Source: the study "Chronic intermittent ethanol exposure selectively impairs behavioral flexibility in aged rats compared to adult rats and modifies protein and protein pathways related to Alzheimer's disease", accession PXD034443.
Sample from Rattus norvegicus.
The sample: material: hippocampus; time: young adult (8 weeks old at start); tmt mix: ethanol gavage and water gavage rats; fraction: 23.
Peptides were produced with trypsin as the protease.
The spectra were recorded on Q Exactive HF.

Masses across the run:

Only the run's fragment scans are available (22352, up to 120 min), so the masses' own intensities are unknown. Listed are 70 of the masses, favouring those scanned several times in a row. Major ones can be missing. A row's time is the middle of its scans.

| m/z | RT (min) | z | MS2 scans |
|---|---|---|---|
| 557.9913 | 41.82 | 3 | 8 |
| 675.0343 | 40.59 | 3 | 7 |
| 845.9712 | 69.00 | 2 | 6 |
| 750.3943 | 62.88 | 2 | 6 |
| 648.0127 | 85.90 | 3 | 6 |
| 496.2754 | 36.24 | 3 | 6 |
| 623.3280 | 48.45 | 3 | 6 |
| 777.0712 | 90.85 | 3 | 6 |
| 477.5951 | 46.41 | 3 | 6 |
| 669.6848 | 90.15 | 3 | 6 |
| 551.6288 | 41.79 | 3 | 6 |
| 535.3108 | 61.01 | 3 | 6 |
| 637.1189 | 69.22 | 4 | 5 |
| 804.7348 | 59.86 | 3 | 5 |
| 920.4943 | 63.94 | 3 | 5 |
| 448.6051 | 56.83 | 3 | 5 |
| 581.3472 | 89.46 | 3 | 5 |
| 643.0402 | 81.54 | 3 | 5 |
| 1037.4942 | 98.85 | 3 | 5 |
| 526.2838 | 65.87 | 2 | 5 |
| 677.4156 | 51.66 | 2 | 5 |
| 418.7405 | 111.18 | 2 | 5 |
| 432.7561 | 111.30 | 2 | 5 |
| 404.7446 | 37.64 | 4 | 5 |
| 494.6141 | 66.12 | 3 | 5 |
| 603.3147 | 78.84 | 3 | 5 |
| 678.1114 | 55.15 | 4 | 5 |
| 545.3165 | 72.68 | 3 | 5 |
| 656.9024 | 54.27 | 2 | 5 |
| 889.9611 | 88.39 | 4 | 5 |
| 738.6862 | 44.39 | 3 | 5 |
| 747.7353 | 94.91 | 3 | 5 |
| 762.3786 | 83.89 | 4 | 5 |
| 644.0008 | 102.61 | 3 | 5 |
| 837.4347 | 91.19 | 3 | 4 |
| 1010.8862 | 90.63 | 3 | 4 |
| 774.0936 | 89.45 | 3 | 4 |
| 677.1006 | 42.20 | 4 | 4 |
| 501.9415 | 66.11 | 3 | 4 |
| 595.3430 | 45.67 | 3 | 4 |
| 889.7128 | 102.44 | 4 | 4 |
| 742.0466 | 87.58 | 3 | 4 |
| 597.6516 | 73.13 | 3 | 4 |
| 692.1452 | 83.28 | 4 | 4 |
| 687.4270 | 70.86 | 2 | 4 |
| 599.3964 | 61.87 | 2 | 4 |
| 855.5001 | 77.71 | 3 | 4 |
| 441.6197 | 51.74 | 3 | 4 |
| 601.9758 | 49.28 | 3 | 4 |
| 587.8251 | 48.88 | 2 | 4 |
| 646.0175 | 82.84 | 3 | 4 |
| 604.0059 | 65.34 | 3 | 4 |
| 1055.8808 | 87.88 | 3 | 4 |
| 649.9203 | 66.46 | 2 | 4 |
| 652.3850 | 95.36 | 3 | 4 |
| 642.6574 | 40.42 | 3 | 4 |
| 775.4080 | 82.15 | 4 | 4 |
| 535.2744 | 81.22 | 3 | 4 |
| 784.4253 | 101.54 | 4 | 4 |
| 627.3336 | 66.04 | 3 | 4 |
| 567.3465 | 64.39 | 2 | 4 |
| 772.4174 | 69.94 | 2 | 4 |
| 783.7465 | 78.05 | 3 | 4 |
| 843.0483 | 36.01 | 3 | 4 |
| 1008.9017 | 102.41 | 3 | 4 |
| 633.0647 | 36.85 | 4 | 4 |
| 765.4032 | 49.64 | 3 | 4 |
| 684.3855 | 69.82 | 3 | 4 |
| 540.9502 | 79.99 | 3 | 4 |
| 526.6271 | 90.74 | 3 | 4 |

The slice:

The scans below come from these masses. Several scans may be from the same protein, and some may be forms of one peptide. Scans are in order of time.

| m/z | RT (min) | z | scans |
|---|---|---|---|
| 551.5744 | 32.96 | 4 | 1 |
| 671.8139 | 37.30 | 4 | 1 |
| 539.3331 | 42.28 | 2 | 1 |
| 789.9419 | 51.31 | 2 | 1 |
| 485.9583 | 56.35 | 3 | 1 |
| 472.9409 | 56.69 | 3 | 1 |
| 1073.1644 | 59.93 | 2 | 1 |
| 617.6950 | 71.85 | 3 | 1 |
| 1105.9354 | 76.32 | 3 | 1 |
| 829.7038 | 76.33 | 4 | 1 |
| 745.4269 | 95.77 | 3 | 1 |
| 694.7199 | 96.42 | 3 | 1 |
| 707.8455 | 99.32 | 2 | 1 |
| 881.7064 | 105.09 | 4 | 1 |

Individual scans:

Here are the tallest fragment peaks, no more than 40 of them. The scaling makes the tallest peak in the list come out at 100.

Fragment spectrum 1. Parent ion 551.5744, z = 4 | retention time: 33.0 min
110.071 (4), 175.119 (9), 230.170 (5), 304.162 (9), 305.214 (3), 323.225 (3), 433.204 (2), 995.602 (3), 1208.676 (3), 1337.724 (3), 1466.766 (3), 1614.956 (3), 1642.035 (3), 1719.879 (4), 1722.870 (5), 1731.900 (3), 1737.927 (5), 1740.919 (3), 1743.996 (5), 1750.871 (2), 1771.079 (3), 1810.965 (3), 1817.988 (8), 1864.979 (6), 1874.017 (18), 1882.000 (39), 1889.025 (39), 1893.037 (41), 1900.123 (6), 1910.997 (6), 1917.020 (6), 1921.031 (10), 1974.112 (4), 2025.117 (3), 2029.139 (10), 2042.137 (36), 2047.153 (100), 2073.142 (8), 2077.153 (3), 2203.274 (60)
Peak annotations:
* 175.119 = y1 +R
* 304.162 = y2 +E
* 433.204 = y3 +E
* 1208.676 = y7
* 1337.724 = y8 +E
* 1466.766 = y9 +E
* 995.602 = b3 +(+304.21)-K(+304.21)EE
* 1642.035 = b6 +LTK(+304.21)
* 1771.079 = b7 +E
* 1900.123 = b8 +E
* 2203.274 = precursor
* 305.214 = tag ion
Candidate peptides:
1. (+304.21)-K(+304.21)EELTK(+304.21)EEER	very likely
From: RNA binding motif protein 26 (Rbm26, D3ZRC3)

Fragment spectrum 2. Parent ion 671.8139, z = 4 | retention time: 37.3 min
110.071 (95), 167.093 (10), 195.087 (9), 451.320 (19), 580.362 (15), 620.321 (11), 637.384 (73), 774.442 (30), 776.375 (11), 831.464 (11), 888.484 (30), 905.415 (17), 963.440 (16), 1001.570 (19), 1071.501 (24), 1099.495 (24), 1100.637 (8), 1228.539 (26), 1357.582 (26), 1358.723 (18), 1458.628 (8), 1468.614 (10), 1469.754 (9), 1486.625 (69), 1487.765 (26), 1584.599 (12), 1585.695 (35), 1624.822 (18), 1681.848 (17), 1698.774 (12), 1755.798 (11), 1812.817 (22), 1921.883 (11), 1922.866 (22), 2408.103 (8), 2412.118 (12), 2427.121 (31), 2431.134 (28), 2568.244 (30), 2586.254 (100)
Peak annotations:
* 451.320 = y1 +K(+304.21)
* 580.362 = y2 +E
* 637.384 = y3 +G
* 774.442 = y4 +H
* 831.464 = y5 +G
* 888.484 = y6 +G
* 1001.570 = y7 +L
* 1100.637 = y8 +V
* 1358.723 = y10 +EE
* 1487.765 = y11 +E
* 1624.822 = y12 +H
* 1681.848 = y13 +G
* 620.321 = b3 +(+304.21)-AED
* 1584.599 = b11
* 1469.754 = y11-H2O
* 776.375 = b5-H3PO4
* 905.415 = b6-H3PO4
* 1099.495 = b8-H3PO4
* 1228.539 = b9-H3PO4
* 1357.582 = b10-H3PO4
* 1486.625 = b11-H3PO4
* 1585.695 = b12-H3PO4
* 1698.774 = b13-H3PO4
* 1755.798 = b14-H3PO4
* 1812.817 = b15-H3PO4
* 167.093 = int(GH-CO)
* 195.087 = int(GH)
* 110.071 = imm. H
Candidate peptides:
1. (+304.21)-AEDS(+79.97)SEGHEEEVLGGHGEK(+304.21)	toss-up
2. (+304.21)-AEDSS(+79.97)EGHEEEVLGGHGEK(+304.21)	toss-up
From: Receptor-type tyrosine-protein phosphatase-like N (Ptprn, Q63259)

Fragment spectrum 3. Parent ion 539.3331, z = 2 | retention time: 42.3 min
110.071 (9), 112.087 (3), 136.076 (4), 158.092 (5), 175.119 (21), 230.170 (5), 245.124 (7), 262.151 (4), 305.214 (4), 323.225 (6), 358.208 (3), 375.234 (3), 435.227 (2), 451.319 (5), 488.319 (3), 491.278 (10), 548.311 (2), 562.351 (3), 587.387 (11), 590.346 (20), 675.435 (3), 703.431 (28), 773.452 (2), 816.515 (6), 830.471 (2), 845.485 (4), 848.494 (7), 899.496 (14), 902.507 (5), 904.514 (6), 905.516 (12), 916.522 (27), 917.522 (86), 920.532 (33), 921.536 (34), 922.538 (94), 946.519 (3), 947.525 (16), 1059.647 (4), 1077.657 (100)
Peak annotations:
* 175.119 = y1 +R
* 262.151 = y2 +S
* 375.234 = y3 +I
* 488.319 = y4 +L
* 587.387 = y5 +V
* 491.278 = b2 +(+304.21)-GE
* 590.346 = b3 +V
* 703.431 = b4 +L
* 816.515 = b5 +I
* 158.092 = y1-NH3
* 245.124 = y2-NH3
* 358.208 = y3-NH3
* 562.351 = a3
* 675.435 = a4
* 1077.657 = precursor
* 112.087 = imm. R-NH3
* 305.214 = tag ion
Candidate peptides:
1. (+304.21)-GEVLISR	very likely
2. (+304.21)-GEVLLSR	long shot
From: AP-2 complex subunit mu (Ap2m1, P84092)

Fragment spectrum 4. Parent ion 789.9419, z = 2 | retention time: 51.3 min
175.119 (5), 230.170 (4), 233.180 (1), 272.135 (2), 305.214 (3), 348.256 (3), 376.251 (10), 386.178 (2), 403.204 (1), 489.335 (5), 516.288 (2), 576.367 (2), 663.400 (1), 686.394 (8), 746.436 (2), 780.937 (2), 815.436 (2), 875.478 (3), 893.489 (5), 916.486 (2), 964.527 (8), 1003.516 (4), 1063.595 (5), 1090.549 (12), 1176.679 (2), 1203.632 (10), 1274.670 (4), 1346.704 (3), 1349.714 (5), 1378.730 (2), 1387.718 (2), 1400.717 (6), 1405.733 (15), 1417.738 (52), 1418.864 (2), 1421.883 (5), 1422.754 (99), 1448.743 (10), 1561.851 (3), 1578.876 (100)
Peak annotations:
* 175.119 = y1 +R
* 403.204 = y3 +NN
* 516.288 = y4 +L
* 686.394 = y6 +AV
* 815.436 = y7 +E
* 916.486 = y8 +T
* 1003.516 = y9 +S
* 1090.549 = y10 +S
* 1203.632 = y11 +I
* 376.251 = b1 +(+304.21)-A
* 489.335 = b2 +I
* 576.367 = b3 +S
* 663.400 = b4 +S
* 893.489 = b6 +TE
* 964.527 = b7 +A
* 1063.595 = b8 +V
* 1176.679 = b9 +L
* 272.135 = y2-NH3
* 386.178 = y3-NH3
* 746.436 = b5-H2O
* 875.478 = b6-H2O
* 348.256 = a1
* 780.937 = precursor-H2O++
* 1578.876 = precursor
* 305.214 = tag ion
Candidate peptides:
1. (+304.21)-AISSTEAVLNNR	near certain
From: RNA binding motif protein 26 (Rbm26, D3ZRC3)

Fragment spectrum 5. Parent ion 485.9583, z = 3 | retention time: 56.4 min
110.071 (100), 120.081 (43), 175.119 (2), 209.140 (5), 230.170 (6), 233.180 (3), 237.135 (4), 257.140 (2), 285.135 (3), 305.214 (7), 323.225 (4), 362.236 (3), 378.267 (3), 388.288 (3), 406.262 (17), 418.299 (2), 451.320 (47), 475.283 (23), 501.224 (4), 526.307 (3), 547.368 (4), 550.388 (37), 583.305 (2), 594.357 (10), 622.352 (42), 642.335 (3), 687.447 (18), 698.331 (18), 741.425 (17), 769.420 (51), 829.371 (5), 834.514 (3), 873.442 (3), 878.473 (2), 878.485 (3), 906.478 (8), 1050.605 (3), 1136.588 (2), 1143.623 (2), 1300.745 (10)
Peak annotations:
* 451.320 = y1 +K(+304.21)
* 550.388 = y2 +V
* 687.447 = y3 +H
* 834.514 = y4 +F
* 1050.605 = y6 +S(-18.01)F
* 406.262 = b1 +(+304.21)-T
* 475.283 = b2 +S(-18.01)
* 622.352 = b3 +F
* 769.420 = b4 +F
* 906.478 = b5 +H
* 378.267 = a1
* 594.357 = a3
* 741.425 = a4
* 878.485 = a5
* 209.140 = int(HV-CO)
* 237.135 = int(HV)
* 257.140 = int(FH-CO)
* 285.135 = int(FH)
* 501.224 = int(S(-18.01)FFH)
* 110.071 = imm. H
* 120.081 = imm. F
* 305.214 = tag ion
Candidate peptides:
1. (+304.21)-TS(-18.01)FFHVK(+304.21)	very likely
From: AP-2 complex subunit mu (Ap2m1, P84092)

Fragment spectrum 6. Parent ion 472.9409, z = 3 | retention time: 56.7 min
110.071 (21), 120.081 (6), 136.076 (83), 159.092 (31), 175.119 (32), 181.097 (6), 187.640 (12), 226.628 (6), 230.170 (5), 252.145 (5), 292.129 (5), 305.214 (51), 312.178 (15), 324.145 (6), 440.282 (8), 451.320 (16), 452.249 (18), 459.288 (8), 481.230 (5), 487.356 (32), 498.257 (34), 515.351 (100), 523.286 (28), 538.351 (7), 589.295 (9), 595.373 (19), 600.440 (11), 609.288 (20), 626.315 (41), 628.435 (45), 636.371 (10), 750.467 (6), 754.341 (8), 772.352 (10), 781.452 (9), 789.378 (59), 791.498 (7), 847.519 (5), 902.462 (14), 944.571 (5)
Peak annotations:
* 175.119 = y1 +R
* 312.178 = y2 +H
* 498.257 = y3 +W
* 626.315 = y4 +Q
* 789.378 = y5 +Y
* 902.462 = y6 +L
* 515.351 = b2 +(+304.21)-PL
* 628.435 = b3 +L
* 791.498 = b4 +Y
* 481.230 = y3-NH3
* 609.288 = y4-NH3
* 772.352 = y5-NH3
* 487.356 = a2
* 600.440 = a3
* 292.129 = int(YQ)
* 324.145 = int(WH)
* 110.071 = imm. H
* 136.076 = imm. Y
* 159.092 = imm. W
* 305.214 = tag ion
Candidate peptides:
1. (+304.21)-PLLYQWHR	near certain
From: LanC like glutathione S-transferase 2 (Lancl2, A0ABK0LJ32)

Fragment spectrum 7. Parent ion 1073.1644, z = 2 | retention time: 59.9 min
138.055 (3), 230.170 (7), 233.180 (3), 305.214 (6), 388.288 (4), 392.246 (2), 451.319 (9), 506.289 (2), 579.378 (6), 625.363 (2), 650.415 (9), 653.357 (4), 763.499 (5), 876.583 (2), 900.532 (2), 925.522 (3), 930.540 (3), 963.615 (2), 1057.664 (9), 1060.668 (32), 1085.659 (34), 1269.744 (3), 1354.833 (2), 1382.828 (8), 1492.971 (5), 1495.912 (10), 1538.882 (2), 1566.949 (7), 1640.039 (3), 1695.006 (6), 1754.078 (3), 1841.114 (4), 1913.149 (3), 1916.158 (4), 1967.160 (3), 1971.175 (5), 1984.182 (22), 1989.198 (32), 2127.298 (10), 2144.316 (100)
Peak annotations:
* 451.319 = y1 +K(+304.21)
* 579.378 = y2 +Q
* 650.415 = y3 +A
* 763.499 = y4 +L
* 876.583 = y5 +L
* 963.615 = y6 +S
* 1060.668 = y7 +P
* 1492.971 = y8 +K(+304.21)
* 1640.039 = y9 +F
* 1754.078 = y10 +N
* 392.246 = b1 +(+304.21)-S
* 506.289 = b2 +N
* 653.357 = b3 +F
* 1085.659 = b4 +K(+304.21)
* 1269.744 = b6 +PS
* 1382.828 = b7 +L
* 1495.912 = b8 +L
* 1566.949 = b9 +A
* 1695.006 = b10 +Q
* 625.363 = a3
* 1057.664 = a4
* 1354.833 = a7
* 305.214 = tag ion
Candidate peptides:
1. (+304.21)-SNFK(+304.21)PSLLAQK(+304.21)	near certain
From: AP-2 complex subunit mu (Ap2m1, P84092)

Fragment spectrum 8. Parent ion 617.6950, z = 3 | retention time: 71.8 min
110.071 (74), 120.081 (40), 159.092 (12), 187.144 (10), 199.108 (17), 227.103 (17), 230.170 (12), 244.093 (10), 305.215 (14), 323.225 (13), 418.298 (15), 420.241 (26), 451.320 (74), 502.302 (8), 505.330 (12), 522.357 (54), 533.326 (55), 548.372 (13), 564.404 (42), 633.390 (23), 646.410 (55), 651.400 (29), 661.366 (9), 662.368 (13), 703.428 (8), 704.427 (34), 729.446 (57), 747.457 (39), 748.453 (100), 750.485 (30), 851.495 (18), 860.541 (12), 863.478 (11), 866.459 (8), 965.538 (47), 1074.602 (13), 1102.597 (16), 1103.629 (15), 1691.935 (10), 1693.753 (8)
Peak annotations:
* 451.320 = y1 +K(+304.21)
* 522.357 = y2 +A
* 651.400 = y3 +E
* 748.453 = y4 +P
* 863.478 = y5 +D
* 420.241 = b1 +(+304.21)-D
* 533.326 = b2 +L
* 646.410 = b3 +I
* 747.457 = b4 +T
* 860.541 = b5 +L
* 1103.629 = b7 +QD
* 633.390 = y3-H2O
* 729.446 = b4-H2O
* 505.330 = a2
* 199.108 = int(PE-CO)
* 227.103 = int(PE)
* 244.093 = int(QD)
* 305.215 = tag ion
Candidate peptides:
1. (+304.21)-DLITLQDPEAK(+304.21)	near certain
From: NADH-cytochrome b5 reductase 2 (Cyb5r2, Q6AY12)

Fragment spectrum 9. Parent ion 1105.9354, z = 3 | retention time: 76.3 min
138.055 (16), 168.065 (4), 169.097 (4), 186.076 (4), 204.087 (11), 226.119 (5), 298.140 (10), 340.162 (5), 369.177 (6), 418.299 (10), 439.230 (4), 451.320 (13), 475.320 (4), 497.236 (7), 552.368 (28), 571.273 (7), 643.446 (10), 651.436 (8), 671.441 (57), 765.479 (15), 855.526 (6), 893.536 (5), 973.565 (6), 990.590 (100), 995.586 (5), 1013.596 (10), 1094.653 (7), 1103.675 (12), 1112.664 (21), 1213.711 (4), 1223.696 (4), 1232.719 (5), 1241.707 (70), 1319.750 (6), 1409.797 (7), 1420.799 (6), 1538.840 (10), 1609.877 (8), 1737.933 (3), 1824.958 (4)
Peak annotations:
* 451.320 = y1 +K(+304.21)
* 552.368 = y2 +T
* 651.436 = y3 +V
* 765.479 = y4 +N
* 893.536 = y5 +Q
* 990.590 = y6 +P
* 1103.675 = y7 +L
* 1232.719 = y8 +E
* 1319.750 = y9 +S
* 1420.799 = y10 +T
* 418.299 = b1 +(+304.21)-L
* 475.320 = b2 +G
* 671.441 = b4 +PV
* 855.526 = b6 +PS
* 1013.596 = b8 +GT
* 1112.664 = b9 +V
* 1241.707 = b10 +E
* 1409.797 = b12 +PA
* 1538.840 = b13 +E
* 1609.877 = b14 +A
* 1737.933 = b15 +Q
* 1824.958 = b16 +S
* 973.565 = y6-NH3
* 995.586 = b8-H2O
* 1094.653 = b9-H2O
* 1223.696 = b10-H2O
* 643.446 = a4
* 1213.711 = a10
* 169.097 = int(PA)
* 226.119 = int(PQ)
* 298.140 = int(EPA)
* 340.162 = int(PQN)
* 369.177 = int(PAEA)
* 439.230 = int(PQNV)
* 497.236 = int(PAEAQ)
* 571.273 = int(PSGTVE)
Candidate peptides:
1. (+304.21)-LGPVPSGTVEPAEAQSATSELPQNVTK(+304.21)	near certain
From: RNA binding motif protein 26 (Rbm26, D3ZRC3)

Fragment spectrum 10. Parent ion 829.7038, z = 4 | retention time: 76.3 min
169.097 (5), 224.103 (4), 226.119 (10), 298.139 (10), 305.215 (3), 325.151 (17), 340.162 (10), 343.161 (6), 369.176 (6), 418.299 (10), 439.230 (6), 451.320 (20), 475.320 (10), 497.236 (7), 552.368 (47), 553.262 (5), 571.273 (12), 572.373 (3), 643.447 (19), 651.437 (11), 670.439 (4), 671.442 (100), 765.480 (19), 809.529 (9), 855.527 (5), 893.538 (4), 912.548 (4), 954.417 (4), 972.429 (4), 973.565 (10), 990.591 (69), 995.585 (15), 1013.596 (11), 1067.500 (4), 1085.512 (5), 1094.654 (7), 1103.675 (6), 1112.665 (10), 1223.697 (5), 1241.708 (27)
The same neutral mass as scan 9, in a different charge state and at about the same time. The peaks in common include that scan's b10, y1, y2, y3, y4, y5, y6 and y7.
Peak annotations:
* 451.320 = y1 +K(+304.21)
* 552.368 = y2 +T
* 651.437 = y3 +V
* 765.480 = y4 +N
* 893.538 = y5 +Q
* 990.591 = y6 +P
* 1103.675 = y7 +L
* 418.299 = b1 +(+304.21)-L
* 475.320 = b2 +G
* 572.373 = b3 +P
* 671.442 = b4 +V
* 855.527 = b6 +PS
* 912.548 = b7 +G
* 1013.596 = b8 +T
* 1112.665 = b9 +V
* 1241.708 = b10 +E
* 973.565 = y6-NH3
* 995.585 = b8-H2O
* 1094.654 = b9-H2O
* 1223.697 = b10-H2O
* 643.447 = a4
* 169.097 = int(PA)
* 226.119 = int(PQ)
* 298.139 = int(EPA)
* 340.162 = int(PQN)
* 343.161 = int(PSGT)
* 369.176 = int(PAEA)
* 439.230 = int(PQNV)
* 497.236 = int(PAEAQ)
* 571.273 = int(PSGTVE)
* 305.215 = tag ion
Candidate peptides:
1. (+304.21)-LGPVPSGTVEPAEAQSATSELPQNVTK(+304.21)	near certain
From: RNA binding motif protein 26 (Rbm26, D3ZRC3)

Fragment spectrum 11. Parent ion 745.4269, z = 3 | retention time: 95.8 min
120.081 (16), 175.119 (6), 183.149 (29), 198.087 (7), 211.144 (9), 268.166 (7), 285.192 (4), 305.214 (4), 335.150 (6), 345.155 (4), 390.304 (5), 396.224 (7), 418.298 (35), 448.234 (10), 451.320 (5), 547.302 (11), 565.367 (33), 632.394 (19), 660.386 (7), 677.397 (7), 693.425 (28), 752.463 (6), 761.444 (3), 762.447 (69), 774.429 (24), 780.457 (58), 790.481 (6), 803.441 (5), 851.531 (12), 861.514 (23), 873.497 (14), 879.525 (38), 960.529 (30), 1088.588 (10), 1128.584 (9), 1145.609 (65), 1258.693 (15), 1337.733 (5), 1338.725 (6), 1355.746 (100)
Peak annotations:
* 175.119 = y1 +R
* 335.150 = y2 +C(+57.02)
* 448.234 = y3 +L
* 547.302 = y4 +V
* 660.386 = y5 +L
* 774.429 = y6 +N
* 873.497 = y7 +V
* 960.529 = y8 +S
* 1088.588 = y9 +Q
* 1145.609 = y10 +G
* 1258.693 = y11 +I
* 1355.746 = y12 +P
* 418.298 = b1 +(+304.21)-L
* 565.367 = b2 +F
* 693.425 = b3 +Q
* 780.457 = b4 +S
* 879.525 = b5 +V
* 1128.584 = y10-NH3
* 1337.733 = y12-H2O
* 1338.725 = y12-NH3
* 762.447 = b4-H2O
* 861.514 = b5-H2O
* 390.304 = a1
* 752.463 = a4
* 851.531 = a5
* 183.149 = int(PI-CO)
* 211.144 = int(PI)
* 268.166 = int(PIG)
* 396.224 = int(PIGQ)
* 120.081 = imm. F
* 305.214 = tag ion
Candidate peptides:
1. (+304.21)-LFQSVPIGQSVNLVLC(+57.02)R	near certain
From: Membrane-associated guanylate kinase, WW and PDZ domain-containing protein 2 (Magi2, O88382)

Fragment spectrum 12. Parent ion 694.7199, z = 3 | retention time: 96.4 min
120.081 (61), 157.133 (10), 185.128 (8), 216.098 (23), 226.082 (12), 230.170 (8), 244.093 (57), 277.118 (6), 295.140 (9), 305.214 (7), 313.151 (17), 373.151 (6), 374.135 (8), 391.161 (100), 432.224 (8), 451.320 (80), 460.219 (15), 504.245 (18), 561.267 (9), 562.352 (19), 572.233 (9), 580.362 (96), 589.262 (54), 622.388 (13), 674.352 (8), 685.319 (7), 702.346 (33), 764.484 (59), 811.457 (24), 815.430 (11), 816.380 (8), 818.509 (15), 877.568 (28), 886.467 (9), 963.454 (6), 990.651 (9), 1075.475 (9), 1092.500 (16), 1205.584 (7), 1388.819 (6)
Peak annotations:
* 451.320 = y1 +K(+304.21)
* 580.362 = y2 +E
* 764.484 = y4 +AL
* 877.568 = y5 +L
* 990.651 = y6 +I
* 244.093 = b2 +NE
* 391.161 = b3 +F
* 504.245 = b4 +I
* 702.346 = b6 +PT
* 963.454 = b8 +NF
* 1092.500 = b9 +E
* 1205.584 = b10 +I
* 562.352 = y2-H2O
* 226.082 = b2-H2O
* 373.151 = b3-H2O
* 374.135 = b3-NH3
* 685.319 = b6-NH3
* 1075.475 = b9-NH3
* 216.098 = a2
* 674.352 = a6
* 157.133 = int(LA-CO)
* 185.128 = int(LA)
* 277.118 = int(EF)
* 295.140 = int(PTN-H2O)
* 313.151 = int(PTN)
* 460.219 = int(PTNF)
* 589.262 = int(PTNFE)
* 120.081 = imm. F
* 305.214 = tag ion
Candidate peptides:
1. NEFIPTNFEILALEK(+304.21)	near certain
From: Insulin-degrading enzyme (Ide, P35559)

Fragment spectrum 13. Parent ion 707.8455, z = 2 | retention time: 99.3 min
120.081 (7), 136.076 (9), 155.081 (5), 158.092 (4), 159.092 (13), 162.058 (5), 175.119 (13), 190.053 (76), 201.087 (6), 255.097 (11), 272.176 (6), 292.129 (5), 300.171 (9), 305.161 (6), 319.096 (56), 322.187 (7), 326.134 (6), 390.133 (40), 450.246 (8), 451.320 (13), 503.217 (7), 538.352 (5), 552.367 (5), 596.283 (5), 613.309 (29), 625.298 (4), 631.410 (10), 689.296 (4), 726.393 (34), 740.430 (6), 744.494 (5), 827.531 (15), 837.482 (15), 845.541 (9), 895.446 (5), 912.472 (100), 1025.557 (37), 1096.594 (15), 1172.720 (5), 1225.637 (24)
Peak annotations:
* 175.119 = y1 +R
* 322.187 = y2 +F
* 450.246 = y3 +Q
* 613.309 = y4 +Y
* 726.393 = y5 +I
* 912.472 = y6 +W
* 1025.557 = y7 +I
* 1096.594 = y8 +A
* 1225.637 = y9 +E
* 190.053 = b1 +(+42.01)-M(+15.99)
* 319.096 = b2 +E
* 390.133 = b3 +A
* 503.217 = b4 +I
* 689.296 = b5 +W
* 158.092 = y1-NH3
* 305.161 = y2-NH3
* 596.283 = y4-NH3
* 895.446 = y6-NH3
* 255.097 = b2-CH4SO
* 326.134 = b3-CH4SO
* 625.298 = b5-CH4SO
* 162.058 = a1
* 201.087 = int(EA)
* 272.176 = int(IW-CO)
* 292.129 = int(YQ)
* 300.171 = int(IW)
* 120.081 = imm. F
* 136.076 = imm. Y
* 159.092 = imm. W
Candidate peptides:
1. (+42.01)-M(+15.99)EAIWIYQFR	near certain
From: small monomeric GTPase (Rab39a, D3ZZP2)

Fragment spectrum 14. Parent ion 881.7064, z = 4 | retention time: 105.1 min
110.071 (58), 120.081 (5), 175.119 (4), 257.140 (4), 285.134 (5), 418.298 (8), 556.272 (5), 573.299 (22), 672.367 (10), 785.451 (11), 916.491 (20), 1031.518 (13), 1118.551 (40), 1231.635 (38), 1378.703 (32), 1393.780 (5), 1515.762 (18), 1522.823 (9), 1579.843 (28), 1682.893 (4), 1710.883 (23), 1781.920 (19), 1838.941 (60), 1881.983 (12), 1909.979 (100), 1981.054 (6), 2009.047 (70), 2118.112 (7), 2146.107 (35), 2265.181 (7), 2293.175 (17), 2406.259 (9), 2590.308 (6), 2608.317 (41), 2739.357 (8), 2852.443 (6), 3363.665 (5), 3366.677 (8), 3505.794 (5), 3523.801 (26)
Peak annotations:
* 175.119 = y1 +R
* 573.299 = y5
* 672.367 = y6 +V
* 785.451 = y7 +L
* 916.491 = y8 +M
* 1031.518 = y9 +D
* 1118.551 = y10 +S
* 1231.635 = y11 +L
* 1378.703 = y12 +F
* 1515.762 = y13 +H
* 418.298 = b1 +(+304.21)-I
* 1393.780 = b9
* 1522.823 = b10 +E
* 1579.843 = b11 +G
* 1710.883 = b12 +M
* 1781.920 = b13 +A
* 1838.941 = b14 +G
* 1909.979 = b15 +A
* 2009.047 = b16 +V
* 2146.107 = b17 +H
* 2293.175 = b18 +F
* 2406.259 = b19 +L
* 2608.317 = b21 +SD
* 2739.357 = b22 +M
* 2852.443 = b23 +L
* 556.272 = y5-NH3
* 2590.308 = b21-H2O
* 1682.893 = a12
* 1881.983 = a15
* 1981.054 = a16
* 2118.112 = a17
* 2265.181 = a18
* 3523.801 = precursor
* 257.140 = int(HF-CO)
* 285.134 = int(HF)
* 110.071 = imm. H
* 120.081 = imm. F
Candidate peptides:
1. (+304.21)-IPDRPYSLFEGMAGAVHFLSDMLVPETAR	near certain
From: LanC like glutathione S-transferase 2 (Lancl2, A0ABK0LJ32)

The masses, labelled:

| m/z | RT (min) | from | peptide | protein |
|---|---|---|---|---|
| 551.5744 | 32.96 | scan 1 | (+304.21)-K(+304.21)EELTK(+304.21)EEER | Rbm26 |
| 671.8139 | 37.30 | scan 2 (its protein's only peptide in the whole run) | (+304.21)-AEDS(+79.97)SEGHEEEVLGGHGEK(+304.21) (site uncertain) | Ptprn (rests on one peptide) |
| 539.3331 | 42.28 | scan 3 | (+304.21)-GEVLISR | Ap2m1 |
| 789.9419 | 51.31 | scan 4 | (+304.21)-AISSTEAVLNNR | Rbm26 |
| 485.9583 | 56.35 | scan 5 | (+304.21)-TS(-18.01)FFHVK(+304.21) | Ap2m1 |
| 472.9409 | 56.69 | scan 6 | (+304.21)-PLLYQWHR | Lancl2 |
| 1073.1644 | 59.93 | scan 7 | (+304.21)-SNFK(+304.21)PSLLAQK(+304.21) | Ap2m1 |
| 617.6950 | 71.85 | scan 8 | (+304.21)-DLITLQDPEAK(+304.21) | Cyb5r2 |
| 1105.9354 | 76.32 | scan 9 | (+304.21)-LGPVPSGTVEPAEAQSATSELPQNVTK(+304.21) | Rbm26 |
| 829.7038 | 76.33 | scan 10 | (+304.21)-LGPVPSGTVEPAEAQSATSELPQNVTK(+304.21) | Rbm26 |
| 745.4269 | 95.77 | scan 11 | (+304.21)-LFQSVPIGQSVNLVLC(+57.02)R | Magi2 |
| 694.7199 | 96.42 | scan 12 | NEFIPTNFEILALEK(+304.21) | Ide |
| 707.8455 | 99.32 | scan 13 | (+42.01)-M(+15.99)EAIWIYQFR | Rab39a |
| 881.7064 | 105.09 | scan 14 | (+304.21)-IPDRPYSLFEGMAGAVHFLSDMLVPETAR | Lancl2 |

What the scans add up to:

- Scans 1, 4, 9 and 10: 3 peptides of RNA binding motif protein 26 (Rbm26, D3ZRC3). These scans cover residues 107-116, 596-607 and 650-676 of its 1017 residues.
- Scans 3, 5 and 7: 3 peptides of AP-2 complex subunit mu (Ap2m1, P84092). These scans cover residues 12-18, 53-59 and 309-319 of its 435 residues.
- Scans 6 and 14: 2 peptides of LanC like glutathione S-transferase 2 (Lancl2, A0ABK0LJ32). These scans cover residues 313-320 and 474-502 of its 514 residues.